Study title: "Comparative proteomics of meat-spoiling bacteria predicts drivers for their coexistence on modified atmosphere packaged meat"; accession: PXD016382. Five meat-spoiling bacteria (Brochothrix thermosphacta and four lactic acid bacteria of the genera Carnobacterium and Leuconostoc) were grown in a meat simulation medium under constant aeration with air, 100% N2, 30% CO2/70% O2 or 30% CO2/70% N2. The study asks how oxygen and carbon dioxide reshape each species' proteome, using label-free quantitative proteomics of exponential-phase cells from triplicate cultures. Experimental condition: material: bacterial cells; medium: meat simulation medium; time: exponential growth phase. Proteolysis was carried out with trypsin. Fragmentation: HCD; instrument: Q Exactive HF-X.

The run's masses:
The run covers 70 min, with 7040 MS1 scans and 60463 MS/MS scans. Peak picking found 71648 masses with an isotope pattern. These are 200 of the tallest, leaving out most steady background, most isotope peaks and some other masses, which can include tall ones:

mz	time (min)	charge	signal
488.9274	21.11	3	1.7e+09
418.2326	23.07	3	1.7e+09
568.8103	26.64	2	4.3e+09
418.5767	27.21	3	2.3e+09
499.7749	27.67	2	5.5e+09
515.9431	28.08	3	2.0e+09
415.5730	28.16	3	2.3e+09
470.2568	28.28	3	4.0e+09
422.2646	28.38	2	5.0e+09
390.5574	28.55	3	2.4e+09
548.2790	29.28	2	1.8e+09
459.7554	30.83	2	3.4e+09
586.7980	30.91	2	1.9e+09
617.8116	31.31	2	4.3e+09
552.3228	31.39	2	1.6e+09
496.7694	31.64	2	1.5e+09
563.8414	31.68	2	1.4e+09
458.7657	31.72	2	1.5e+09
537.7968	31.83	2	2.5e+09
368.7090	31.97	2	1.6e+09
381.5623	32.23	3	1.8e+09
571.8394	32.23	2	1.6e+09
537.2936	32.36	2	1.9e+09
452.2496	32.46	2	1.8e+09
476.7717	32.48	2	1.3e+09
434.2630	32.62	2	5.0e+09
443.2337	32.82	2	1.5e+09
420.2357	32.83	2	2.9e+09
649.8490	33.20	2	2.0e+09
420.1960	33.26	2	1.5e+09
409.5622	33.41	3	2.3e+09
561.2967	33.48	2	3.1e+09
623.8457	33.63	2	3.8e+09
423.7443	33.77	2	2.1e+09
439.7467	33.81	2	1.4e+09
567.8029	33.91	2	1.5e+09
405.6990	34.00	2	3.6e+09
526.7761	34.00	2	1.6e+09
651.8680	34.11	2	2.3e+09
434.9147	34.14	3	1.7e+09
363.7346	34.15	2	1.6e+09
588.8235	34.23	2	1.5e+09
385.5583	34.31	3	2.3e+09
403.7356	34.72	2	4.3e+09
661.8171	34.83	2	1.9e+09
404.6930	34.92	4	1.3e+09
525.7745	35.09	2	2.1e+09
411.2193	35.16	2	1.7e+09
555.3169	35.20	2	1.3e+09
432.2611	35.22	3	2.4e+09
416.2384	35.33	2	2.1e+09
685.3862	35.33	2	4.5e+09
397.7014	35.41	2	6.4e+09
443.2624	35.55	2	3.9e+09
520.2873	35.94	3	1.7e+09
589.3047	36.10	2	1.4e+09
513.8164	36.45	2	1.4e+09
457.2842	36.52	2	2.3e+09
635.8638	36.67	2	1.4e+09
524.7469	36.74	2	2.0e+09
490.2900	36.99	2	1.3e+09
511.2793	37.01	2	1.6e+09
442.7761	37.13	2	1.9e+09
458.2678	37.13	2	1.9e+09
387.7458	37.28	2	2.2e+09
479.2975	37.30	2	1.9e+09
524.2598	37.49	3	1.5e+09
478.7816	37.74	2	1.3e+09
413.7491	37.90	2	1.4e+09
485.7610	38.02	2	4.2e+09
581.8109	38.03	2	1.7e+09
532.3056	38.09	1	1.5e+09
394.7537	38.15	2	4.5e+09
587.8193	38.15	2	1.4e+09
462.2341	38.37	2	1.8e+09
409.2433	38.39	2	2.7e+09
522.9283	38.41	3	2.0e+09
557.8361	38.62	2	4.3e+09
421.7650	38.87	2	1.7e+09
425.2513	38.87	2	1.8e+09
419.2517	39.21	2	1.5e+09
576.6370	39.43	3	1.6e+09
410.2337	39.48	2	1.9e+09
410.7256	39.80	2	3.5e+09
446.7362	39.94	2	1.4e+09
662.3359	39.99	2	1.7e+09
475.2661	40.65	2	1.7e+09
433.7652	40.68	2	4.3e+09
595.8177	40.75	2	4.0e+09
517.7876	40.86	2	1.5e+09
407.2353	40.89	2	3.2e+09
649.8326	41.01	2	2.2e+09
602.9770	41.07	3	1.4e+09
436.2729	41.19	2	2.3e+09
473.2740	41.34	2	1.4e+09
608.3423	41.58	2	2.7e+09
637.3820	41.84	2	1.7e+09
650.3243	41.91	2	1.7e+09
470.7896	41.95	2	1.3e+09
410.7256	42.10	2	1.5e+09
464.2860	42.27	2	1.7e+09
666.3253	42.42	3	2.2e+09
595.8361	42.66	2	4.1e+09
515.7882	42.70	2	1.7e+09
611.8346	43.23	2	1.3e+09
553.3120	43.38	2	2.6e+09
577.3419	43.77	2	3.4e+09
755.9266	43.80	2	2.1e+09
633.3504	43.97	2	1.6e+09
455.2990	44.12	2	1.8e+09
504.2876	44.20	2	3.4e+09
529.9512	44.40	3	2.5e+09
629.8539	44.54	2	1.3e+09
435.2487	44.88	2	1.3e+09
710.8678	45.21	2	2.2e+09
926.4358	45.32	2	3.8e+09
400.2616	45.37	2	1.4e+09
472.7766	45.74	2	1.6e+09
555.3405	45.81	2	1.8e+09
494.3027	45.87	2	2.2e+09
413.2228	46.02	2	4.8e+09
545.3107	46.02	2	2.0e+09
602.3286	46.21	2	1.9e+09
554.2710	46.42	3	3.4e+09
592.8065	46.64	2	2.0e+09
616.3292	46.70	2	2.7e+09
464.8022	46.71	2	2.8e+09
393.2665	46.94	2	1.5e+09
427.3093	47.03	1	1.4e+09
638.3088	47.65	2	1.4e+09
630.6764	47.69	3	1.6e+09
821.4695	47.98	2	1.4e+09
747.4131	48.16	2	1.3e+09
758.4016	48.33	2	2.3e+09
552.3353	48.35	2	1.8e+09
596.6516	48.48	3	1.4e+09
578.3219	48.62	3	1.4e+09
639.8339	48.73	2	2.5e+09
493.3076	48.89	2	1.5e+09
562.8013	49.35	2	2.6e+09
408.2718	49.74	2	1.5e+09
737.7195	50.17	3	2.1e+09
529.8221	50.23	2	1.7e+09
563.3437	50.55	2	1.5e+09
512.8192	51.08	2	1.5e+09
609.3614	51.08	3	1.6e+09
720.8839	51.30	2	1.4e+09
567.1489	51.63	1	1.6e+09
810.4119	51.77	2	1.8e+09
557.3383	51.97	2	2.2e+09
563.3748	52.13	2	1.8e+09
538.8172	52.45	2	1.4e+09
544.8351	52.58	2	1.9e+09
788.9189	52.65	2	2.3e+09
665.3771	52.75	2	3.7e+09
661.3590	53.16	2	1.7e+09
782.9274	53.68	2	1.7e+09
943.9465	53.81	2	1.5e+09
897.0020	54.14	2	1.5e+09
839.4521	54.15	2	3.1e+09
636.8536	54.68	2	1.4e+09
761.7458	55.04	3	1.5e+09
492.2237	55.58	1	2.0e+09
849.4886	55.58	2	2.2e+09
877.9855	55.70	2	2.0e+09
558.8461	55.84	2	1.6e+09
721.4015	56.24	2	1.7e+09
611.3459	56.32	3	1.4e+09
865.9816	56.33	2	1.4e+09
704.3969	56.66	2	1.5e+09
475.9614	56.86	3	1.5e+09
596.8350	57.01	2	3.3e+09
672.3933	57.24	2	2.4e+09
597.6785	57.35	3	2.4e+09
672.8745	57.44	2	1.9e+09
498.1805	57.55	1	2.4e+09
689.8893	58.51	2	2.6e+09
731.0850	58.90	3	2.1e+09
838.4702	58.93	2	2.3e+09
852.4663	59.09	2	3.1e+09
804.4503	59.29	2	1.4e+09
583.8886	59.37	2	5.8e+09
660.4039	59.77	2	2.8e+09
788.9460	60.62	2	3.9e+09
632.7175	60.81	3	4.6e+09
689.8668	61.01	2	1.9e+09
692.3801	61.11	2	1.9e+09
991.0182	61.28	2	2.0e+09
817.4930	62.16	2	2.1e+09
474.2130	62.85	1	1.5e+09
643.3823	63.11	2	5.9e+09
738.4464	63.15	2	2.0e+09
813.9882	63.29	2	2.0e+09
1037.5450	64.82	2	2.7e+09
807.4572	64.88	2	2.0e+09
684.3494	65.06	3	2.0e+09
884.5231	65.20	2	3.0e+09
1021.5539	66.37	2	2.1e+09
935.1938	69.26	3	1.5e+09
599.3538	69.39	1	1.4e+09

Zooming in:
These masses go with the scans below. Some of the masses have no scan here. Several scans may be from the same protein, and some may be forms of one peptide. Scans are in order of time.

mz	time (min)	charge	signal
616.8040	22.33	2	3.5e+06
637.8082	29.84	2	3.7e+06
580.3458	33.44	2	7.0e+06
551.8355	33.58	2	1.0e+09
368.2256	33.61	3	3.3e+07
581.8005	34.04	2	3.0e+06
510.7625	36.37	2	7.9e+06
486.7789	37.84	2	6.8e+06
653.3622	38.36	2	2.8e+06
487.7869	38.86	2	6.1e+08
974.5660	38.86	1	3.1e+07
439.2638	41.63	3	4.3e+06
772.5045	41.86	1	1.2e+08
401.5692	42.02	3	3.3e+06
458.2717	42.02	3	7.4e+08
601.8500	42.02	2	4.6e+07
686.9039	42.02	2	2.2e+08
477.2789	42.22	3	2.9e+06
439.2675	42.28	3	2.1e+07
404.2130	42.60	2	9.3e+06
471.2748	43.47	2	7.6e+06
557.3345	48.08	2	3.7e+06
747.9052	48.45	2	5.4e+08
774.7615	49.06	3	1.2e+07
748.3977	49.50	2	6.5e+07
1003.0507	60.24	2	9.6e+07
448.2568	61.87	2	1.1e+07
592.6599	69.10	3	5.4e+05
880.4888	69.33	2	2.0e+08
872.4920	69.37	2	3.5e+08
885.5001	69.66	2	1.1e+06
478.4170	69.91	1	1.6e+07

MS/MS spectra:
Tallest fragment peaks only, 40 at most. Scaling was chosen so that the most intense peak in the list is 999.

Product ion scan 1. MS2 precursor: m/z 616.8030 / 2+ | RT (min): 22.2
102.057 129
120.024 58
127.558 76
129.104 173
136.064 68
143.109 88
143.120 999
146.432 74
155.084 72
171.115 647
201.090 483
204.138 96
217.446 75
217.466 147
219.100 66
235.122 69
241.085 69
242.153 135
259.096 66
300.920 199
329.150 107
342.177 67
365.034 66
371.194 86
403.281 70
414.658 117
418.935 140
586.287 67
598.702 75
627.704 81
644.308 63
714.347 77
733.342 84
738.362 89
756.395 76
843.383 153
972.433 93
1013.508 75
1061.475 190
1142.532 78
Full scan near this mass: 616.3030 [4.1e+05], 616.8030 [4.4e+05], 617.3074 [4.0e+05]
Candidate: AVAEQKEQEEA via the M+1 peak, 99%
Protein: Large ribosomal subunit protein uL10 (rplJ, A0A1D2L463)
Interpreted peaks:
102.057 129 E immonium
120.024 58 none
127.558 76 none
129.104 173 none
136.064 68 none
143.109 88 none
143.120 999 a2
146.432 74 none
155.084 72 none
171.115 647 b2
201.090 483 y2-H2O
204.138 96 none
217.446 75 none
217.466 147 none
219.100 66 y2
235.122 69 none
241.085 69 EE-H2O internal
242.153 135 b3
259.096 66 EE internal
300.920 199 none
329.150 107 AEQ internal
342.177 67 none
365.034 66 none
371.194 86 b4
403.281 70 none
414.658 117 none
418.935 140 none
586.287 67 none
598.702 75 none
627.704 81 none
644.308 63 none
714.347 77 none
733.342 84 y6
738.362 89 none
756.395 76 b7
843.383 153 y7-H2O
972.433 93 y8-H2O
1013.508 75 b9
1061.475 190 y9
1142.532 78 b10

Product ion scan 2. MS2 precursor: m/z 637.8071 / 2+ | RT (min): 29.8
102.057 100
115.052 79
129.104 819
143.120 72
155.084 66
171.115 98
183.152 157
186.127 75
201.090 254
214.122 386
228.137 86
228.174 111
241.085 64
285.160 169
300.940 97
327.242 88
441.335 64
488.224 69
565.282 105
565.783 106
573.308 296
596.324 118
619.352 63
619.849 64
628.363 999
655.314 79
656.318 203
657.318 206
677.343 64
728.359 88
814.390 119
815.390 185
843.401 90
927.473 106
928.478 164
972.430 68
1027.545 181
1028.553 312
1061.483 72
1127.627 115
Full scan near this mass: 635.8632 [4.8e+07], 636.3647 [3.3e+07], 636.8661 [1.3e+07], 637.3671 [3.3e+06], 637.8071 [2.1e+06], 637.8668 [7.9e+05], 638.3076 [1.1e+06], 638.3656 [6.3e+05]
Candidate: (carb)-AVAEQKEQEEA, 30%; else something else, 70%
Protein: Large ribosomal subunit protein uL10 (rplJ, A0A1D2L463), if the peptide is right
Interpreted peaks:
102.057 100 none
115.052 79 b1
129.104 819 none
143.120 72 none
155.084 66 none
171.115 98 none
183.152 157 none
186.127 75 a2
201.090 254 y2-H2O
214.122 386 b2
228.137 86 none
228.174 111 none
241.085 64 none
285.160 169 b3
300.940 97 none
327.242 88 none
441.335 64 none
488.224 69 none
565.282 105 none
565.783 106 none
573.308 296 none
596.324 118 none
619.352 63 none
619.849 64 none
628.363 999 none
655.314 79 none
656.318 203 none
657.318 206 none
677.343 64 none
728.359 88 none
814.390 119 none
815.390 185 none
843.401 90 y7-H2O
927.473 106 none
928.478 164 none
972.430 68 y8-H2O
1027.545 181 none
1028.553 312 none
1061.483 72 y9
1127.627 115 none

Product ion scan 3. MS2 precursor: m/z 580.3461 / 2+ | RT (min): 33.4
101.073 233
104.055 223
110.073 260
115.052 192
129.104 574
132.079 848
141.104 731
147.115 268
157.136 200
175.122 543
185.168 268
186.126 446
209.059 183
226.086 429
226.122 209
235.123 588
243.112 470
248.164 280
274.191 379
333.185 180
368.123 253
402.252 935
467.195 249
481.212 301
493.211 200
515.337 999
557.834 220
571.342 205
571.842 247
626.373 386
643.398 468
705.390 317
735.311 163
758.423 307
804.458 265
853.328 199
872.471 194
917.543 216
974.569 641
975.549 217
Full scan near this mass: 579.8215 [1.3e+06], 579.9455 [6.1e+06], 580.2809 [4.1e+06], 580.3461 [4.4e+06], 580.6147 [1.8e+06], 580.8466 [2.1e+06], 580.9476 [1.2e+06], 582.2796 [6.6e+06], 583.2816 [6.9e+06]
Candidate: K(cam)GLVSEIQTK, 60%; else (cam)-KGLVSEIQTK, 30%
The fragments leave the site open.
Protein: Large ribosomal subunit protein uL10 (rplJ, A0A1D2L463)
Interpreted peaks (top candidate):
101.073 233 Q immonium
104.055 223 none
110.073 260 none
115.052 192 none
129.104 574 y1-H2O
132.079 848 none
141.104 731 none
147.115 268 y1
157.136 200 none
175.122 543 none
185.168 268 none
186.126 446 none
209.059 183 none
226.086 429 none
226.122 209 b2-NH3
235.123 588 none
243.112 470 none
248.164 280 y2
274.191 379 none
333.185 180 none
368.123 253 none
402.252 935 none
467.195 249 none
481.212 301 none
493.211 200 none
515.337 999 none
557.834 220 none
571.342 205 parent-H2O(2+)
571.842 247 parent-H2O(2+) iso1
626.373 386 none
643.398 468 none
705.390 317 y6
735.311 163 none
758.423 307 none
804.458 265 y7
853.328 199 none
872.471 194 none
917.543 216 y8
974.569 641 y9
975.549 217 none

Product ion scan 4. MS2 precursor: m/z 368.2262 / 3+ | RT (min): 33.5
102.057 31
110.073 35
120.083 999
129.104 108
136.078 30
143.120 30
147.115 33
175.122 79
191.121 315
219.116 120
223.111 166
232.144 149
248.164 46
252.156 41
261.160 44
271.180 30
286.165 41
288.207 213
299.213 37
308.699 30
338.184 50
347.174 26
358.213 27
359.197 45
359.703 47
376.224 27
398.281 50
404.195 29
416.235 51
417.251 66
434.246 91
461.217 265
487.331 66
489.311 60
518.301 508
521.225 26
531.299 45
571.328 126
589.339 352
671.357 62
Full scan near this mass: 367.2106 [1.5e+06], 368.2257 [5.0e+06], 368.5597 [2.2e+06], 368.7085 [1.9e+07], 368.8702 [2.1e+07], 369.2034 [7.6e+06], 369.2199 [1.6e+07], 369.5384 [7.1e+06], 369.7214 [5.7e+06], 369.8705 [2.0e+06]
Candidate: KGLVSEIQTK, 90%
Protein: Large ribosomal subunit protein uL10 (rplJ, A0A1D2L463)
Interpreted peaks:
102.057 31 E immonium
110.073 35 none
120.083 999 none
129.104 108 y1-H2O
136.078 30 none
143.120 30 none
147.115 33 y1
175.122 79 none
191.121 315 none
219.116 120 none
223.111 166 none
232.144 149 none
248.164 46 y2
252.156 41 none
261.160 44 none
271.180 30 none
286.165 41 none
288.207 213 none
299.213 37 b3
308.699 30 none
338.184 50 none
347.174 26 none
358.213 27 y3-H2O
359.197 45 y3-NH3
359.703 47 none
376.224 27 y3
398.281 50 b4
404.195 29 none
416.235 51 none
417.251 66 none
434.246 91 none
461.217 265 none
487.331 66 none
489.311 60 y4
518.301 508 none
521.225 26 none
531.299 45 none
571.328 126 none
589.339 352 none
671.357 62 none

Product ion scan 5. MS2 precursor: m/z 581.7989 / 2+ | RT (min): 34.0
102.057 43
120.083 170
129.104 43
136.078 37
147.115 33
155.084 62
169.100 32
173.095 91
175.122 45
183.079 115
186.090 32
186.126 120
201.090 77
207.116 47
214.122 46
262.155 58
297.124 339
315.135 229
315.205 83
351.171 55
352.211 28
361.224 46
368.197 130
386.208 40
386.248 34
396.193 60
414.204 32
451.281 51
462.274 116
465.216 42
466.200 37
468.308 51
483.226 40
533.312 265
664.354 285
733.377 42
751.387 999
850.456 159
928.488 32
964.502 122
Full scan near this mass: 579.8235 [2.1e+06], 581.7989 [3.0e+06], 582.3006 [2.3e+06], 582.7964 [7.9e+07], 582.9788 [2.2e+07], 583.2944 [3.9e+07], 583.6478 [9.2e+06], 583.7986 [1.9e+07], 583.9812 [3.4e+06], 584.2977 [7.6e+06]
Candidate: FSNDDVVAPAK, 50%; else something else, 50%
Protein: Large ribosomal subunit protein uL10 (rplJ, A0A1D2L463), if the peptide is right
Interpreted peaks:
102.057 43 none
120.083 170 F immonium
129.104 43 none
136.078 37 none
147.115 33 y1
155.084 62 none
169.100 32 none
173.095 91 none
175.122 45 none
183.079 115 none
186.090 32 none
186.126 120 none
201.090 77 none
207.116 47 a2
214.122 46 none
262.155 58 none
297.124 339 none
315.135 229 none
315.205 83 y3
351.171 55 none
352.211 28 none
361.224 46 none
368.197 130 none
386.208 40 none
386.248 34 none
396.193 60 none
414.204 32 none
451.281 51 none
462.274 116 none
465.216 42 none
466.200 37 none
468.308 51 none
483.226 40 none
533.312 265 none
664.354 285 none
733.377 42 none
751.387 999 none
850.456 159 none
928.488 32 y9
964.502 122 none

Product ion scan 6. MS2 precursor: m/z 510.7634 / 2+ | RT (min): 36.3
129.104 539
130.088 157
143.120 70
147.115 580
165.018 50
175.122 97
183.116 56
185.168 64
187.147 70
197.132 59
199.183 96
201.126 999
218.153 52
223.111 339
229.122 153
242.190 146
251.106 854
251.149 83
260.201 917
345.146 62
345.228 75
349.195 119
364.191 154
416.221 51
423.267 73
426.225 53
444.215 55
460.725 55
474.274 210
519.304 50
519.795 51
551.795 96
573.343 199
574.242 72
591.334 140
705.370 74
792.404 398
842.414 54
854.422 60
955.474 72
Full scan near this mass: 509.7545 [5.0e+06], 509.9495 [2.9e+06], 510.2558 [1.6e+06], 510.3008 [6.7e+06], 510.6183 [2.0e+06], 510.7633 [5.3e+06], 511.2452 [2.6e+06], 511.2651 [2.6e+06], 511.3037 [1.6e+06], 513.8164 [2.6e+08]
Candidate: DISGEAVMAK, 99%
Protein: Cell division protein FtsK (CNY62_00040, A0A291KJB9)
Interpreted peaks:
129.104 539 y1-H2O
130.088 157 y1-NH3
143.120 70 none
147.115 580 y1
165.018 50 none
175.122 97 none
183.116 56 none
185.168 64 none
187.147 70 none
197.132 59 none
199.183 96 none
201.126 999 a2
218.153 52 y2
223.111 339 none
229.122 153 b2
242.190 146 none
251.106 854 none
251.149 83 none
260.201 917 none
345.146 62 SGEA internal
345.228 75 none
349.195 119 y3
364.191 154 none
416.221 51 none
423.267 73 none
426.225 53 none
444.215 55 none
460.725 55 none
474.274 210 none
519.304 50 y5
519.795 51 none
551.795 96 none
573.343 199 none
574.242 72 none
591.334 140 none
705.370 74 y7
792.404 398 y8
842.414 54 none
854.422 60 none
955.474 72 none
Likely co-fragmented peptide: TKGEPGTGNIVEAVR, 3+, precursor 509.95. Ions: y1 175.122, y3 345.228, b4 416.221, y4 474.274, y5 573.343, b9 842.414

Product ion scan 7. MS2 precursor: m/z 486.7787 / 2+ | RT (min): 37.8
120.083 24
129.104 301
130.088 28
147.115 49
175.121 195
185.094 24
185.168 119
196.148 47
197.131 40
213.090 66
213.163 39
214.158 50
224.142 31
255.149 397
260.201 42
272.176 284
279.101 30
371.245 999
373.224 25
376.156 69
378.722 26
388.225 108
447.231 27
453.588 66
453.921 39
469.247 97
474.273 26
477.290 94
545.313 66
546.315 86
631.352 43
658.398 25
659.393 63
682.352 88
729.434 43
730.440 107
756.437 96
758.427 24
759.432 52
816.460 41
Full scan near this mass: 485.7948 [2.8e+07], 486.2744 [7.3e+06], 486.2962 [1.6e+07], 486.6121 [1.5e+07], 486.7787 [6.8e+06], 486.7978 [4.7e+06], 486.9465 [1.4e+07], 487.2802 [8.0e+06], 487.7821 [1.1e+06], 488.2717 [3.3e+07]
Candidate: (cam)-VNEALEIK, 35%; else something else, 65%
Protein: Large ribosomal subunit protein uL10 (rplJ, A0A1D2L463), if the peptide is right
Interpreted peaks:
120.083 24 none
129.104 301 a1
130.088 28 y1-NH3
147.115 49 y1
175.121 195 none
185.094 24 none
185.168 119 none
196.148 47 none
197.131 40 none
213.090 66 none
213.163 39 none
214.158 50 none
224.142 31 none
255.149 397 none
260.201 42 y2
272.176 284 none
279.101 30 none
371.245 999 none
373.224 25 none
376.156 69 none
378.722 26 none
388.225 108 none
447.231 27 none
453.588 66 none
453.921 39 none
469.247 97 none
474.273 26 none
477.290 94 none
545.313 66 none
546.315 86 none
631.352 43 none
658.398 25 none
659.393 63 none
682.352 88 none
729.434 43 none
730.440 107 none
756.437 96 none
758.427 24 none
759.432 52 none
816.460 41 y7

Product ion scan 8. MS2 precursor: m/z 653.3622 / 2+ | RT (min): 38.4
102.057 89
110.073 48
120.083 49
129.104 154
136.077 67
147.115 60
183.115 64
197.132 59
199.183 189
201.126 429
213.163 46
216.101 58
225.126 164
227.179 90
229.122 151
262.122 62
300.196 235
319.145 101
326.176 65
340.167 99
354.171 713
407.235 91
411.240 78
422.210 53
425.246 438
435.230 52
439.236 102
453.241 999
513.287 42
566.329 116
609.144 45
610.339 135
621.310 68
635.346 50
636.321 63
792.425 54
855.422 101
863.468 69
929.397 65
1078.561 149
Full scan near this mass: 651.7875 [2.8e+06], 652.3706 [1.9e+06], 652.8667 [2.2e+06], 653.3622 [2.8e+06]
Candidate: KQELSPFVETK, 25%; else HFGKIQGYLDK, 5%; else something else, 70%
The fragments do not clearly separate these candidates.
Protein: Spermatogenesis-associated protein 20-like TRX domain-containing protein (BTBSAS_10324, A0A2X0S303), if the peptide is right
Interpreted peaks (top candidate):
102.057 89 none
110.073 48 none
120.083 49 F immonium
129.104 154 none
136.077 67 none
147.115 60 y1
183.115 64 none
197.132 59 none
199.183 189 none
201.126 429 none
213.163 46 none
216.101 58 none
225.126 164 none
227.179 90 none
229.122 151 none
262.122 62 none
300.196 235 none
319.145 101 none
326.176 65 none
340.167 99 none
354.171 713 none
407.235 91 none
411.240 78 none
422.210 53 none
425.246 438 none
435.230 52 none
439.236 102 none
453.241 999 none
513.287 42 none
566.329 116 none
609.144 45 none
610.339 135 none
621.310 68 none
635.346 50 none
636.321 63 none
792.425 54 none
855.422 101 none
863.468 69 none
929.397 65 none
1078.561 149 none

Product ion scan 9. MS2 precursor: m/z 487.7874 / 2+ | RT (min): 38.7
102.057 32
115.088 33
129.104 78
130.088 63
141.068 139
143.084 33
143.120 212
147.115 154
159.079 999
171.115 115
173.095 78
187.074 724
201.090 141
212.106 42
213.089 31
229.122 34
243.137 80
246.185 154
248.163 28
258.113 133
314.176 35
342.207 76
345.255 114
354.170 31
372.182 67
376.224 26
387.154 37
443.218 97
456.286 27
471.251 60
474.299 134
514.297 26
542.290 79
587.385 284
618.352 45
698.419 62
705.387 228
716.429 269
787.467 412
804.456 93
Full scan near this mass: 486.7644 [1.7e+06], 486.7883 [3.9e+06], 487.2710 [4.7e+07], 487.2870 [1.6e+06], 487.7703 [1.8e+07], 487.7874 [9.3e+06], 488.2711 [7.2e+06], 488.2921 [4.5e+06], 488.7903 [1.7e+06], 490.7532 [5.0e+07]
Compared with scan 4, this peptide measures about 128.10 Da lighter. Recurring here: scan 4's y1, y2 and y3. Shifted by that mass: that scan's b3 to 171.115 (b2 here).
Candidate: GLVSEIQTK, 95%
Protein: Large ribosomal subunit protein uL10 (rplJ, A0A1D2L463)
Interpreted peaks:
102.057 32 E immonium
115.088 33 none
129.104 78 y1-H2O
130.088 63 y1-NH3
141.068 139 none
143.084 33 none
143.120 212 a2
147.115 154 y1
159.079 999 none
171.115 115 b2
173.095 78 none
187.074 724 none
201.090 141 none
212.106 42 none
213.089 31 none
229.122 34 none
243.137 80 none
246.185 154 none
248.163 28 y2
258.113 133 none
314.176 35 none
342.207 76 none
345.255 114 none
354.170 31 none
372.182 67 none
376.224 26 y3
387.154 37 none
443.218 97 none
456.286 27 none
471.251 60 none
474.299 134 none
514.297 26 none
542.290 79 none
587.385 284 none
618.352 45 y5
698.419 62 none
705.387 228 y6
716.429 269 none
787.467 412 none
804.456 93 y7
Likely co-fragmented peptide: DAAEIEVVK, 2+, precursor 487.27. Ions: b2 187.074, y2 246.185, b3 258.113, y3 345.255, b4 387.154, y4 474.299, y5 587.385, y6 716.429, y7 787.467

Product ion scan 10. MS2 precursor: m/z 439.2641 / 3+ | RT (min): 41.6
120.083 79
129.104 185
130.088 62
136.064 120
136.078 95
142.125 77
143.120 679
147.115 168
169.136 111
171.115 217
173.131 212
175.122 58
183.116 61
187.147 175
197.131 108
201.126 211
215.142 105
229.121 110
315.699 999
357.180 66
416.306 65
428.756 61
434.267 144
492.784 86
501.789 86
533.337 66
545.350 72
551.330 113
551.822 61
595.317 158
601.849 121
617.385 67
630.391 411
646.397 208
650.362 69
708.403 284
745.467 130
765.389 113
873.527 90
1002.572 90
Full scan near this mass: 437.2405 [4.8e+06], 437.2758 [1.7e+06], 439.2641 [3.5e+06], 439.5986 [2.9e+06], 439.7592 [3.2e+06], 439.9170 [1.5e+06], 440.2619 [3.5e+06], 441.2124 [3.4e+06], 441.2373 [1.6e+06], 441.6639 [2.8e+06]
Candidate: LTVEQVTELRK, 99%
Protein: Large ribosomal subunit protein uL10 (rplJ, A0A1D2L463)
Interpreted peaks:
120.083 79 none
129.104 185 y1-H2O
130.088 62 y1-NH3
136.064 120 none
136.078 95 none
142.125 77 none
143.120 679 none
147.115 168 y1
169.136 111 none
171.115 217 none
173.131 212 none
175.122 58 none
183.116 61 none
187.147 175 a2
197.131 108 b2-H2O
201.126 211 none
215.142 105 b2
229.121 110 none
315.699 999 none
357.180 66 VEQ internal
416.306 65 y3
428.756 61 y7-NH3(2+)
434.267 144 none
492.784 86 y8-H2O(2+)
501.789 86 y8(2+)
533.337 66 none
545.350 72 y4
551.330 113 y9(2+)
551.822 61 none
595.317 158 none
601.849 121 y10(2+)
617.385 67 none
630.391 411 none
646.397 208 y5
650.362 69 none
708.403 284 none
745.467 130 y6
765.389 113 none
873.527 90 y7
1002.572 90 y8

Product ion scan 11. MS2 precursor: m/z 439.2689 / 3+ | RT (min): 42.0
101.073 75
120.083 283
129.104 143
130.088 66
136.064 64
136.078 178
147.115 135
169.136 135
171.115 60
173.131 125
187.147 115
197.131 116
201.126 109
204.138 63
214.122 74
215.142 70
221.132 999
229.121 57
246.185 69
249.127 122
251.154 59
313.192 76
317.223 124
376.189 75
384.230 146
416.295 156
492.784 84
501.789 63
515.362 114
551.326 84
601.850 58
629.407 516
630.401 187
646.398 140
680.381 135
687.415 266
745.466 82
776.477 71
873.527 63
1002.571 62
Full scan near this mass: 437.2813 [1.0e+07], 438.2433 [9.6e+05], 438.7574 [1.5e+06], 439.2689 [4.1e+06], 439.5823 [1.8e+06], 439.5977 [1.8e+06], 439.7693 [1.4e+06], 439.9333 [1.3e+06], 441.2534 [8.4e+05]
Same precursor as scan 10 and at about the same time. The peaks in common include scan 10's y1, y5, y6, y7, y8, y8(2+), y9(2+) and y10(2+).
Candidate: LTVEQVTELRK, 90%
Protein: Large ribosomal subunit protein uL10 (rplJ, A0A1D2L463)
Interpreted peaks:
101.073 75 Q immonium
120.083 283 none
129.104 143 y1-H2O
130.088 66 y1-NH3
136.064 64 none
136.078 178 none
147.115 135 y1
169.136 135 none
171.115 60 none
173.131 125 none
187.147 115 a2
197.131 116 b2-H2O
201.126 109 none
204.138 63 none
214.122 74 none
215.142 70 b2
221.132 999 none
229.121 57 none
246.185 69 none
249.127 122 none
251.154 59 none
313.192 76 none
317.223 124 none
376.189 75 none
384.230 146 none
416.295 156 none
492.784 84 y8-H2O(2+)
501.789 63 y8(2+)
515.362 114 none
551.326 84 y9(2+)
601.850 58 y10(2+)
629.407 516 none
630.401 187 none
646.398 140 y5
680.381 135 none
687.415 266 none
745.466 82 y6
776.477 71 none
873.527 63 y7
1002.571 62 y8

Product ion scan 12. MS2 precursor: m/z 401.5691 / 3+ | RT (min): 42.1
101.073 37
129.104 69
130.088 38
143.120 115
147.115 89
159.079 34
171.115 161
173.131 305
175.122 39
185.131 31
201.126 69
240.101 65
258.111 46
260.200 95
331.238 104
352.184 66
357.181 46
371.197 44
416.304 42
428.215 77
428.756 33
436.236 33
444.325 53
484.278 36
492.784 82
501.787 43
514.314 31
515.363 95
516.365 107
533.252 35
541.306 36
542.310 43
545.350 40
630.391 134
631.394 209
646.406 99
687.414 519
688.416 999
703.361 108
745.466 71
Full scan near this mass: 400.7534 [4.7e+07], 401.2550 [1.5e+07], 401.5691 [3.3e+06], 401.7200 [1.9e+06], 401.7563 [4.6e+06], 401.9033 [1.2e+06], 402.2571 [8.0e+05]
Against scan 10, the neutral mass is about 113.09 Da lighter. Shared peaks include that scan's y1, y3, y4, y6 and y8(2+).
Candidate: TVEQVTELRK, 90%
Protein: Large ribosomal subunit protein uL10 (rplJ, A0A1D2L463)
Interpreted peaks:
101.073 37 Q immonium
129.104 69 y1-H2O
130.088 38 y1-NH3
143.120 115 none
147.115 89 y1
159.079 34 none
171.115 161 none
173.131 305 a2
175.122 39 none
185.131 31 none
201.126 69 b2
240.101 65 none
258.111 46 none
260.200 95 none
331.238 104 none
352.184 66 none
357.181 46 none
371.197 44 none
416.304 42 y3
428.215 77 none
428.756 33 y7-NH3(2+)
436.236 33 none
444.325 53 none
484.278 36 none
492.784 82 y8-H2O(2+)
501.787 43 y8(2+)
514.314 31 none
515.363 95 none
516.365 107 none
533.252 35 none
541.306 36 none
542.310 43 none
545.350 40 y4
630.391 134 none
631.394 209 none
646.406 99 none
687.414 519 none
688.416 999 none
703.361 108 none
745.466 71 y6

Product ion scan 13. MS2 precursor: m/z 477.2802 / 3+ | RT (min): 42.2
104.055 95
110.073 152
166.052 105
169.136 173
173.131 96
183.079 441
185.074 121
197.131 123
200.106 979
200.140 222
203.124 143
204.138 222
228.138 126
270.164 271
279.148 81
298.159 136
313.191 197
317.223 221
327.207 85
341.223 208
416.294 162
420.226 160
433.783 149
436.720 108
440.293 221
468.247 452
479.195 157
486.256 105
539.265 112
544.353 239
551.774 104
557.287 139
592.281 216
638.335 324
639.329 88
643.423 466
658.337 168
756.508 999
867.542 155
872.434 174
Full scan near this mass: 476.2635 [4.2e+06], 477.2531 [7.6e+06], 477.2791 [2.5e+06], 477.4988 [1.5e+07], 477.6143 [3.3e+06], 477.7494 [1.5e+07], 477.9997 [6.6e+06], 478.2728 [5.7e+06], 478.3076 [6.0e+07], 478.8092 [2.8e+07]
Candidate: unknown

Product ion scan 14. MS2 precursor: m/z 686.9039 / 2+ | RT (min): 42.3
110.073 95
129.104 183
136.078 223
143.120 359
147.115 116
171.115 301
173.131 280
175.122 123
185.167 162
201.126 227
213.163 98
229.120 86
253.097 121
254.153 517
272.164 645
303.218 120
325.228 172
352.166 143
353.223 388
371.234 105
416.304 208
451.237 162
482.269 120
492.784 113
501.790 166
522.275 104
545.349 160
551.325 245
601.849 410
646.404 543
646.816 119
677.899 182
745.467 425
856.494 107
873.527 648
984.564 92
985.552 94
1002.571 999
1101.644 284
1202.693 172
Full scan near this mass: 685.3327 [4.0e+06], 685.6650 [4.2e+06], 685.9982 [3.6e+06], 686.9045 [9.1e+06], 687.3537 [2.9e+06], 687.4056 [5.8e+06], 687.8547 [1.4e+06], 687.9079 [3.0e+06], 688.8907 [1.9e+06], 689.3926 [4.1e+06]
Against scan 11, the neutral mass is about 57.01 Da heavier. The peaks in common include that scan's y1, y5, y6, y7, y8, y8(2+), y9(2+) and y10(2+).
Candidate: GLTVEQVTELRK, 99%
Protein: Large ribosomal subunit protein uL10 (rplJ, A0A1D2L463)
Interpreted peaks:
110.073 95 none
129.104 183 y1-H2O
136.078 223 none
143.120 359 a2
147.115 116 y1
171.115 301 b2
173.131 280 TV-CO internal
175.122 123 none
185.167 162 none
201.126 227 TV internal
213.163 98 none
229.120 86 VE internal
253.097 121 none
254.153 517 b3-H2O
272.164 645 b3
303.218 120 y2
325.228 172 none
352.166 143 none
353.223 388 b4-H2O
371.234 105 b4
416.304 208 y3
451.237 162 none
482.269 120 b5-H2O
492.784 113 y8-H2O(2+)
501.790 166 y8(2+)
522.275 104 none
545.349 160 y4
551.325 245 y9(2+)
601.849 410 y10(2+)
646.404 543 y5
646.816 119 none
677.899 182 parent-H2O(2+)
745.467 425 y6
856.494 107 y7-NH3
873.527 648 y7
984.564 92 y8-H2O
985.552 94 y8-NH3
1002.571 999 y8
1101.644 284 y9
1202.693 172 y10

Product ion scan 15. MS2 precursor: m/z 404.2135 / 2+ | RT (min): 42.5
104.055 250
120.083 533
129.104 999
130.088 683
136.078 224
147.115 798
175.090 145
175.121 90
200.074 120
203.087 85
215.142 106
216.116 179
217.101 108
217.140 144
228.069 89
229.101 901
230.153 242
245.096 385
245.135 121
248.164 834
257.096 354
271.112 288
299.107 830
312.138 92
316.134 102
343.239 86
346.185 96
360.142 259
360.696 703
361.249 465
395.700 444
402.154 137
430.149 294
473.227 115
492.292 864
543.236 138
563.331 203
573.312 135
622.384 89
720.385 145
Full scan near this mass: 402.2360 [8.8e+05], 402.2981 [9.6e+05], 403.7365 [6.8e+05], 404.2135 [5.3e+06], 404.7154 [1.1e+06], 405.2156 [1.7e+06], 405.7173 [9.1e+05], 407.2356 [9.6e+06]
Candidate: N(-nh3)FAMLTK, 75%; else something else, 25%
Protein: Large ribosomal subunit protein uL10 (rplJ, A0A1D2L463), if the peptide is right
Interpreted peaks:
104.055 250 M immonium
120.083 533 F immonium
129.104 999 y1-H2O
130.088 683 y1-NH3
136.078 224 none
147.115 798 y1
175.090 145 none
175.121 90 none
200.074 120 none
203.087 85 AM internal
215.142 106 LT internal
216.116 179 none
217.101 108 a2
217.140 144 ML-CO internal
228.069 89 b2-NH3
229.101 901 none
230.153 242 y2-H2O
245.096 385 b2
245.135 121 ML internal
248.164 834 y2
257.096 354 none
271.112 288 none
299.107 830 b3-NH3
312.138 92 none
316.134 102 b3
343.239 86 y3-H2O
346.185 96 MLT internal
360.142 259 none
360.696 703 none
361.249 465 y3
395.700 444 parent-NH3(2+)
402.154 137 none
430.149 294 b4-NH3
473.227 115 none
492.292 864 y4
543.236 138 b5-NH3
563.331 203 y5
573.312 135 none
622.384 89 none
720.385 145 none

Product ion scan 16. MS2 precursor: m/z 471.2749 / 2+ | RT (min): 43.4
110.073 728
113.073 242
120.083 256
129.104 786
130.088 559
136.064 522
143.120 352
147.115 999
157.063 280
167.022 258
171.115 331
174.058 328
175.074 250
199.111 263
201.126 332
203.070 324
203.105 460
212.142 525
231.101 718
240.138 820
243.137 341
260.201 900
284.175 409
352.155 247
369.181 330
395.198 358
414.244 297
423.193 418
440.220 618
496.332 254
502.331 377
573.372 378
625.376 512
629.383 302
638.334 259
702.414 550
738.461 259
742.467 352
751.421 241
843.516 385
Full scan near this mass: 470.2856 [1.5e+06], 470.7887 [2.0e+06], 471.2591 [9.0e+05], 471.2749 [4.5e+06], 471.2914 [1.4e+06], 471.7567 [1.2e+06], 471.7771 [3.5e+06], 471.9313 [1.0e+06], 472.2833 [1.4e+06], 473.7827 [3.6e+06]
Candidate: (+26)-VNEALEIK, 90%
Protein: Large ribosomal subunit protein uL10 (rplJ, A0A1D2L463)
Interpreted peaks:
110.073 728 none
113.073 242 none
120.083 256 none
129.104 786 y1-H2O
130.088 559 y1-NH3
136.064 522 none
143.120 352 none
147.115 999 y1
157.063 280 none
167.022 258 none
171.115 331 none
174.058 328 none
175.074 250 none
199.111 263 none
201.126 332 none
203.070 324 none
203.105 460 none
212.142 525 a2
231.101 718 none
240.138 820 b2
243.137 341 none
260.201 900 y2
284.175 409 none
352.155 247 b3-NH3
369.181 330 b3
395.198 358 none
414.244 297 none
423.193 418 b4-NH3
440.220 618 b4
496.332 254 none
502.331 377 y4
573.372 378 y5
625.376 512 none
629.383 302 none
638.334 259 none
702.414 550 y6
738.461 259 none
742.467 352 none
751.421 241 none
843.516 385 none

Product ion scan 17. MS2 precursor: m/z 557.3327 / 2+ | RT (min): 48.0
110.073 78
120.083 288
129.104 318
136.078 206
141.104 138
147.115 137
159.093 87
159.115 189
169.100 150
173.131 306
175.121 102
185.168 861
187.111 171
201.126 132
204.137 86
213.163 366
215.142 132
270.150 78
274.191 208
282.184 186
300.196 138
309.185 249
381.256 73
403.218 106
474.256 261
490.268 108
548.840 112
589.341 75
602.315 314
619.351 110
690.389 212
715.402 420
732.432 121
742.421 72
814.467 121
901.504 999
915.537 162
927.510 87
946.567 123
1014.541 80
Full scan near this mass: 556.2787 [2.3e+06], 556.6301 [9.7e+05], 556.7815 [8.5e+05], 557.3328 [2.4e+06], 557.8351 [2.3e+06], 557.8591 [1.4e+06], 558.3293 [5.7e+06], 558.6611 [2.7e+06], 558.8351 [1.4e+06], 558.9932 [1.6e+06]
Candidate: LVSVLQAPMR, 99%
Protein: Large ribosomal subunit protein uL10 (rplJ, A0A1D2L463)
Interpreted peaks:
110.073 78 none
120.083 288 none
129.104 318 none
136.078 206 none
141.104 138 AP-CO internal
147.115 137 none
159.093 87 none
159.115 189 VS-CO internal
169.100 150 AP internal
173.131 306 none
175.121 102 y1
185.168 861 a2
187.111 171 VS internal
201.126 132 none
204.137 86 none
213.163 366 b2
215.142 132 none
270.150 78 none
274.191 208 none
282.184 186 b3-H2O
300.196 138 b3
309.185 249 none
381.256 73 b4-H2O
403.218 106 y3
474.256 261 y4
490.268 108 none
548.840 112 none
589.341 75 none
602.315 314 y5
619.351 110 none
690.389 212 none
715.402 420 y6
732.432 121 none
742.421 72 none
814.467 121 y7
901.504 999 y8
915.537 162 none
927.510 87 none
946.567 123 none
1014.541 80 none

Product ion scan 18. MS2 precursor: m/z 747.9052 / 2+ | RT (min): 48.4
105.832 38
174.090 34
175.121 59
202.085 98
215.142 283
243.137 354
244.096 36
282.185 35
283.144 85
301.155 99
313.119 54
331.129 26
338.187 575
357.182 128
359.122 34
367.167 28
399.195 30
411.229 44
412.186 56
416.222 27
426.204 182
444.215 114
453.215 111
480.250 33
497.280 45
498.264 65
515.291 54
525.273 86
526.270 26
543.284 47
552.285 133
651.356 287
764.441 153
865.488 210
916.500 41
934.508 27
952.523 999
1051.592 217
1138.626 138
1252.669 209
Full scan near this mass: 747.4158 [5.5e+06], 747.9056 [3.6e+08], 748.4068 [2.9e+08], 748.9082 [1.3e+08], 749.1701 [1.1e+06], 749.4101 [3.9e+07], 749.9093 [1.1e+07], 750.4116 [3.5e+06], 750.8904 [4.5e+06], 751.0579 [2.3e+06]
Candidate: LENSVSTIVVDYR, 99%
Protein: Large ribosomal subunit protein uL10 (rplJ, A0A1D2L463)
Interpreted peaks:
105.832 38 none
174.090 34 NS-CO internal
175.121 59 y1
202.085 98 NS internal
215.142 283 a2
243.137 354 b2
244.096 36 EN internal
282.185 35 none
283.144 85 NSV-H2O internal
301.155 99 NSV internal
313.119 54 ENS-H2O internal
331.129 26 ENS internal
338.187 575 y2
357.182 128 b3
359.122 34 none
367.167 28 none
399.195 30 none
411.229 44 none
412.186 56 none
416.222 27 a4
426.204 182 b4-H2O
444.215 114 b4
453.215 111 y3
480.250 33 none
497.280 45 none
498.264 65 none
515.291 54 a5
525.273 86 b5-H2O
526.270 26 none
543.284 47 b5
552.285 133 y4
651.356 287 y5
764.441 153 y6
865.488 210 y7
916.500 41 none
934.508 27 y8-H2O
952.523 999 y8
1051.592 217 y9
1138.626 138 y10
1252.669 209 y11

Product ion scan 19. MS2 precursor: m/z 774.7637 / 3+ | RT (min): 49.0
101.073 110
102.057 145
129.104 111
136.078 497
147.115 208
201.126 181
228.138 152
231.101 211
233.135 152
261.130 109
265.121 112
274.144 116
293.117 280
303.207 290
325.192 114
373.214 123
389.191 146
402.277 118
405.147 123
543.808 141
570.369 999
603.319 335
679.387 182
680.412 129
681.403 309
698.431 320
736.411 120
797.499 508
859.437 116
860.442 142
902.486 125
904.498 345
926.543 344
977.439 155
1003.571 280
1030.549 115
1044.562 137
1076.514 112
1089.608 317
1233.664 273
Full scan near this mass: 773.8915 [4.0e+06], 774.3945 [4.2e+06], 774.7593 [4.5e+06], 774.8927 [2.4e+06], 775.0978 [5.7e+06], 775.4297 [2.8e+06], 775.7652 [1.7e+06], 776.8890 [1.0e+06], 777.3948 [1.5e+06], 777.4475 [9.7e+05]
Candidate: VTEVHLGPAVTEYEVQPAVGVK, 99%
Protein: Cell division protein FtsK (CNY62_00040, A0A291KJB9)
Interpreted peaks:
101.073 110 Q immonium
102.057 145 E immonium
129.104 111 y1-H2O
136.078 497 Y immonium
147.115 208 y1
201.126 181 b2
228.138 152 VQ internal
231.101 211 TE internal
233.135 152 none
261.130 109 none
265.121 112 EY-CO internal
274.144 116 none
293.117 280 EY internal
303.207 290 y3
325.192 114 VQP internal
373.214 123 none
389.191 146 none
402.277 118 y4
405.147 123 none
543.808 141 b11-H2O(2+)
570.369 999 y6
603.319 335 none
679.387 182 b6
680.412 129 none
681.403 309 y7-NH3
698.431 320 y7
736.411 120 b7
797.499 508 y8
859.437 116 none
860.442 142 none
902.486 125 none
904.498 345 b9
926.543 344 y9
977.439 155 none
1003.571 280 b10
1030.549 115 none
1044.562 137 none
1076.514 112 none
1089.608 317 y10
1233.664 273 b12

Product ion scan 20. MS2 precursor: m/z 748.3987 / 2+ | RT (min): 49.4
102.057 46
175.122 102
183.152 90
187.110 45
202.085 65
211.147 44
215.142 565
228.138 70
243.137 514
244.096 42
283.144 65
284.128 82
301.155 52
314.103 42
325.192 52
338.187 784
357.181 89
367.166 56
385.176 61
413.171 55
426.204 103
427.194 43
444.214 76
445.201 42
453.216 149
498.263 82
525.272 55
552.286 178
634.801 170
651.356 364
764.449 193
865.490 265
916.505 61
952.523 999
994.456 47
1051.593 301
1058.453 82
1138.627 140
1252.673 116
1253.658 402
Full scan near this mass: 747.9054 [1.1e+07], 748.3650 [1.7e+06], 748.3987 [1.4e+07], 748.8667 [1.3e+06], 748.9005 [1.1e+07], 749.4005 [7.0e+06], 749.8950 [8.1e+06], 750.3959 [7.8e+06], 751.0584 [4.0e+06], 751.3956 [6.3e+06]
Candidate: LENSVSTIVVDYR via the M+1 peak, 85%; else something else, 15%
Protein: Large ribosomal subunit protein uL10 (rplJ, A0A1D2L463)
Interpreted peaks:
102.057 46 E immonium
175.122 102 y1
183.152 90 none
187.110 45 SV internal
202.085 65 NS internal
211.147 44 none
215.142 565 a2
228.138 70 none
243.137 514 b2
244.096 42 EN internal
283.144 65 NSV-H2O internal
284.128 82 none
301.155 52 NSV internal
314.103 42 none
325.192 52 none
338.187 784 y2
357.181 89 b3
367.166 56 none
385.176 61 none
413.171 55 none
426.204 103 b4-H2O
427.194 43 none
444.214 76 b4
445.201 42 none
453.216 149 y3
498.263 82 none
525.272 55 b5-H2O
552.286 178 y4
634.801 170 none
651.356 364 y5
764.449 193 y6
865.490 265 y7
916.505 61 none
952.523 999 y8
994.456 47 none
1051.593 301 y9
1058.453 82 none
1138.627 140 y10
1252.673 116 y11
1253.658 402 none

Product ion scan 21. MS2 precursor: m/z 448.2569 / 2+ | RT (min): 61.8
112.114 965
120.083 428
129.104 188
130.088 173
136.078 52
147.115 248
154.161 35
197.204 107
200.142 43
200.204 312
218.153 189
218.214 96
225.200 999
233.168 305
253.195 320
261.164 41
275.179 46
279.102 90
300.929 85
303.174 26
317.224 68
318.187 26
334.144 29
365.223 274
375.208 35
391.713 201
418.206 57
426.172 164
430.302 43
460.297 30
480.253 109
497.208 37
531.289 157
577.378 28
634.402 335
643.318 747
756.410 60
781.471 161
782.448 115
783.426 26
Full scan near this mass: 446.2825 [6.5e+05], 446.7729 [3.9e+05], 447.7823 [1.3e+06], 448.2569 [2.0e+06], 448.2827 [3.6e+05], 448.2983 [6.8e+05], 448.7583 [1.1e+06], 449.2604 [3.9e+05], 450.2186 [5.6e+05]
Candidate: (+26)-ILYDFAK, 90%
Protein: Large ribosomal subunit protein uL10 (rplJ, A0A1D2L463)
Interpreted peaks:
112.114 965 a1
120.083 428 F immonium
129.104 188 y1-H2O
130.088 173 y1-NH3
136.078 52 Y immonium
147.115 248 y1
154.161 35 none
197.204 107 none
200.142 43 y2-H2O
200.204 312 none
218.153 189 y2
218.214 96 none
225.200 999 a2
233.168 305 none
253.195 320 b2
261.164 41 none
275.179 46 none
279.102 90 YD internal
300.929 85 none
303.174 26 none
317.224 68 none
318.187 26 none
334.144 29 DFA internal
365.223 274 y3
375.208 35 none
391.713 201 none
418.206 57 none
426.172 164 YDF internal
430.302 43 none
460.297 30 none
480.253 109 y4
497.208 37 YDFA internal
531.289 157 b4
577.378 28 none
634.402 335 none
643.318 747 y5
756.410 60 y6
781.471 161 none
782.448 115 none
783.426 26 none

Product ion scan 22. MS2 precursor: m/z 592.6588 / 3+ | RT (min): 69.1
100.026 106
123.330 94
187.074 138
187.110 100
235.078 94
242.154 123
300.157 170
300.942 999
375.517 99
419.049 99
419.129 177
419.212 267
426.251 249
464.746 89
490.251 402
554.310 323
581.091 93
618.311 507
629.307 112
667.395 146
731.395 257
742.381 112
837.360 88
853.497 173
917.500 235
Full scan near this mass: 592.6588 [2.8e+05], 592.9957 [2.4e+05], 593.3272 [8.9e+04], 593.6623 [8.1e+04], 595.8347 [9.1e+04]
Candidate: EGLLSM(ox)LVSVLQAPM(ox)R, 40%; else something else, 60%
Protein: Large ribosomal subunit protein uL10 (rplJ, A0A1D2L463), if the peptide is right
Interpreted peaks:
100.026 106 none
123.330 94 none
187.074 138 b2
187.110 100 VS internal
235.078 94 SM(ox) internal
242.154 123 LQ internal
300.157 170 b3
300.942 999 none
375.517 99 none
419.049 99 none
419.129 177 none
419.212 267 y3
426.251 249 y4-CH4SO
464.746 89 none
490.251 402 y4
554.310 323 y5-CH4SO
581.091 93 none
618.311 507 y5
629.307 112 b6-H2O
667.395 146 y6-CH4SO
731.395 257 y6
742.381 112 none
837.360 88 none
853.497 173 y8-CH4SO
917.500 235 y8

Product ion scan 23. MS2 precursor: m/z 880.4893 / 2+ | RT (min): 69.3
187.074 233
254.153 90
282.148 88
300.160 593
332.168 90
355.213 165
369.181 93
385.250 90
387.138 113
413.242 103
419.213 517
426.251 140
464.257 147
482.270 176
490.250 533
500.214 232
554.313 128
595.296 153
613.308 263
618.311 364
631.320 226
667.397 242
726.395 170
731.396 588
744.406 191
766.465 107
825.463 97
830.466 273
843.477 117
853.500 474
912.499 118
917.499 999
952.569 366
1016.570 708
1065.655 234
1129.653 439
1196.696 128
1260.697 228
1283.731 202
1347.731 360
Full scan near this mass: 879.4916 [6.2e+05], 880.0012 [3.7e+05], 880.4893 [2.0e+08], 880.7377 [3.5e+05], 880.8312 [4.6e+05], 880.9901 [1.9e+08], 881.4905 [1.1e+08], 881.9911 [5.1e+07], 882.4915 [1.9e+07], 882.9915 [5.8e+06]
Candidate: EGLLSMLVSVLQAPM(ox)R, 99%
Protein: Large ribosomal subunit protein uL10 (rplJ, A0A1D2L463)
Interpreted peaks:
187.074 233 b2
254.153 90 none
282.148 88 b3-H2O
300.160 593 b3
332.168 90 LSM internal
355.213 165 y3-CH4SO
369.181 93 none
385.250 90 a4
387.138 113 none
413.242 103 b4
419.213 517 y3
426.251 140 y4-CH4SO
464.257 147 none
482.270 176 b5-H2O
490.250 533 y4
500.214 232 none
554.313 128 y5-CH4SO
595.296 153 none
613.308 263 b6-H2O
618.311 364 y5
631.320 226 b6
667.397 242 y6-CH4SO
726.395 170 b7-H2O
731.396 588 y6
744.406 191 b7
766.465 107 y7-CH4SO
825.463 97 b8-H2O
830.466 273 y7
843.477 117 b8
853.500 474 y8-CH4SO
912.499 118 b9-H2O
917.499 999 y8
952.569 366 y9-CH4SO
1016.570 708 y9
1065.655 234 y10-CH4SO
1129.653 439 y10
1196.696 128 y11-CH4SO
1260.697 228 y11
1283.731 202 y12-CH4SO
1347.731 360 y12

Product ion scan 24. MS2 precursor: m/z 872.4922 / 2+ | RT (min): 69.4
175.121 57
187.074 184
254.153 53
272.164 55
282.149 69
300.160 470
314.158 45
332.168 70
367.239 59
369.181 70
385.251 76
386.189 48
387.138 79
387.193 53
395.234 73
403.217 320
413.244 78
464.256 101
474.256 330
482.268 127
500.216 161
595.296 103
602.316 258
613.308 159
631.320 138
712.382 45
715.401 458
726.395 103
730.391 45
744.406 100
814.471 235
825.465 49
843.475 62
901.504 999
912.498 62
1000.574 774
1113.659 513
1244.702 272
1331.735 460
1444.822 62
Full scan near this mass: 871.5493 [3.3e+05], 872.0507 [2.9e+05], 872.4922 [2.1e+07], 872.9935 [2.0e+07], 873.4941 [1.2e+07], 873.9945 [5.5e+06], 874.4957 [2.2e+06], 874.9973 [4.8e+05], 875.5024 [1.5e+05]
Relative to scan 23, the neutral mass is about 15.99 Da lighter. Recurring here: that scan's b2, b3, b4, b6, b7 and b8. Moved by the same mass: scan 23's y3 to 403.217, y4 to 474.256, y5 to 602.316, y6 to 715.401, y7 to 814.471.
Candidate: EGLLSMLVSVLQAPMR, 99%
Protein: Large ribosomal subunit protein uL10 (rplJ, A0A1D2L463)
Interpreted peaks:
175.121 57 y1
187.074 184 b2
254.153 53 none
272.164 55 a3
282.149 69 b3-H2O
300.160 470 b3
314.158 45 LSM-H2O internal
332.168 70 LSM internal
367.239 59 none
369.181 70 none
385.251 76 a4
386.189 48 y3-NH3
387.138 79 none
387.193 53 none
395.234 73 b4-H2O
403.217 320 y3
413.244 78 b4
464.256 101 none
474.256 330 y4
482.268 127 b5-H2O
500.216 161 none
595.296 103 none
602.316 258 y5
613.308 159 b6-H2O
631.320 138 b6
712.382 45 none
715.401 458 y6
726.395 103 b7-H2O
730.391 45 none
744.406 100 b7
814.471 235 y7
825.465 49 b8-H2O
843.475 62 b8
901.504 999 y8
912.498 62 b9-H2O
1000.574 774 y9
1113.659 513 y10
1244.702 272 y11
1331.735 460 y12
1444.822 62 y13

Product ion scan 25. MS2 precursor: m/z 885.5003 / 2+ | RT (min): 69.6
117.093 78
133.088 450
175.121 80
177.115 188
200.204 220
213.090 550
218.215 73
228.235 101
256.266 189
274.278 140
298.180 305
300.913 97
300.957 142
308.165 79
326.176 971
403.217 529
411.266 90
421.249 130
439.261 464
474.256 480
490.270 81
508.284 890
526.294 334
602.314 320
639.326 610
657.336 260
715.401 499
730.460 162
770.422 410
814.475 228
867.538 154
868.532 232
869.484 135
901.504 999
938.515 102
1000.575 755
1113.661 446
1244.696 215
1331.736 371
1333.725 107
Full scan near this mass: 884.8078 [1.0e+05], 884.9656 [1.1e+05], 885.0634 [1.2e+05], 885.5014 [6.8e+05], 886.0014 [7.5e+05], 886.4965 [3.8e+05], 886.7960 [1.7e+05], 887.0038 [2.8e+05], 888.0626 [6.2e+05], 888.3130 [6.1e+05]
Compared with scan 24, this peptide measures about 26.02 Da heavier. Recurring here: scan 24's y5, y6, y7, y8, y9, y10, y11 and y12. Moved by the same mass: scan 24's b2 to 213.090, b3 to 326.176, b4 to 439.261, b6 to 657.336, b7 to 770.422.
Candidate: (+26)-EGLLSMLVSVLQAPMR, 90%
Protein: Large ribosomal subunit protein uL10 (rplJ, A0A1D2L463)
Interpreted peaks:
117.093 78 none
133.088 450 none
175.121 80 y1
177.115 188 none
200.204 220 none
213.090 550 b2
218.215 73 none
228.235 101 none
256.266 189 none
274.278 140 none
298.180 305 a3
300.913 97 none
300.957 142 none
308.165 79 b3-H2O
326.176 971 b3
403.217 529 y3
411.266 90 a4
421.249 130 b4-H2O
439.261 464 b4
474.256 480 y4
490.270 81 none
508.284 890 b5-H2O
526.294 334 b5
602.314 320 y5
639.326 610 b6-H2O
657.336 260 b6
715.401 499 y6
730.460 162 none
770.422 410 b7
814.475 228 y7
867.538 154 none
868.532 232 none
869.484 135 b8
901.504 999 y8
938.515 102 b9-H2O
1000.575 755 y9
1113.661 446 y10
1244.696 215 y11
1331.736 371 y12
1333.725 107 none

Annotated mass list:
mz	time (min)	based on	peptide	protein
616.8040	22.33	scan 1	AVAEQKEQEEA via the M+1 peak	rplJ
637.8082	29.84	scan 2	(carb)-AVAEQKEQEEA (only a guess)	rplJ, if the peptide is right
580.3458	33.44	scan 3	K(cam)GLVSEIQTK (site uncertain)	rplJ
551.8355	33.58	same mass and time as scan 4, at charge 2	KGLVSEIQTK	rplJ
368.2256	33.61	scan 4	KGLVSEIQTK	rplJ
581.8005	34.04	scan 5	FSNDDVVAPAK (only a guess)	rplJ, if the peptide is right
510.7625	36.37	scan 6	DISGEAVMAK	Cell division protein FtsK (A0A291KJB9)
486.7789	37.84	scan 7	(cam)-VNEALEIK (only a guess)	rplJ, if the peptide is right
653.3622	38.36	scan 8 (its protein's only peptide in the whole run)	KQELSPFVETK (only a guess)	Spermatogenesis-associated protein 20-like TRX domain-containing protein (A0A2X0S303), if the peptide is right (rests on one peptide)
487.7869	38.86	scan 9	GLVSEIQTK	rplJ
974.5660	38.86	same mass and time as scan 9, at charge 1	GLVSEIQTK	rplJ
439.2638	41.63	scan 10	LTVEQVTELRK	rplJ
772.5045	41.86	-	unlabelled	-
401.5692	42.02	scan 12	TVEQVTELRK	rplJ
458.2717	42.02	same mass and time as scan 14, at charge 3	GLTVEQVTELRK	rplJ
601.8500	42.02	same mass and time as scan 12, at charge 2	TVEQVTELRK	rplJ
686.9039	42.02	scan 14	GLTVEQVTELRK	rplJ
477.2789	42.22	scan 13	unlabelled	-
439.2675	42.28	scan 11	LTVEQVTELRK	rplJ
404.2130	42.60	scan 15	N(-nh3)FAMLTK (uncertain)	rplJ, if the peptide is right
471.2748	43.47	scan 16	(+26)-VNEALEIK	rplJ
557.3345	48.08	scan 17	LVSVLQAPMR	rplJ
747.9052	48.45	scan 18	LENSVSTIVVDYR	rplJ
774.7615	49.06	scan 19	VTEVHLGPAVTEYEVQPAVGVK	Cell division protein FtsK (A0A291KJB9)
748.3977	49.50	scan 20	LENSVSTIVVDYR via the M+1 peak	rplJ
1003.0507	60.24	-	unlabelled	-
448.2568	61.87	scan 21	(+26)-ILYDFAK	rplJ
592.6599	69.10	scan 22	EGLLSM(ox)LVSVLQAPM(ox)R (only a guess)	rplJ, if the peptide is right
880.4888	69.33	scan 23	EGLLSMLVSVLQAPM(ox)R	rplJ
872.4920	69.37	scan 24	EGLLSMLVSVLQAPMR	rplJ
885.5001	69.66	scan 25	(+26)-EGLLSMLVSVLQAPMR	rplJ
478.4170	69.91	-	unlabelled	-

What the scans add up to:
- Scans 1, 3, 4, 9, 10, 11, 12, 14, 16, 17, 18, 20, 21, 23, 24 and 25: 11 peptides of Large ribosomal subunit protein uL10 (rplJ, A0A1D2L463). These scans cover residues 11-45, 97-111, 135-150 and 158-168 of its 168 residues. Scans 2, 5, 7, 15 and 22 may belong here too.
- Scans 6 and 19: 2 peptides of Cell division protein FtsK (CNY62_00040, A0A291KJB9). These scans cover residues 300-321 and 390-399 of its 729 residues.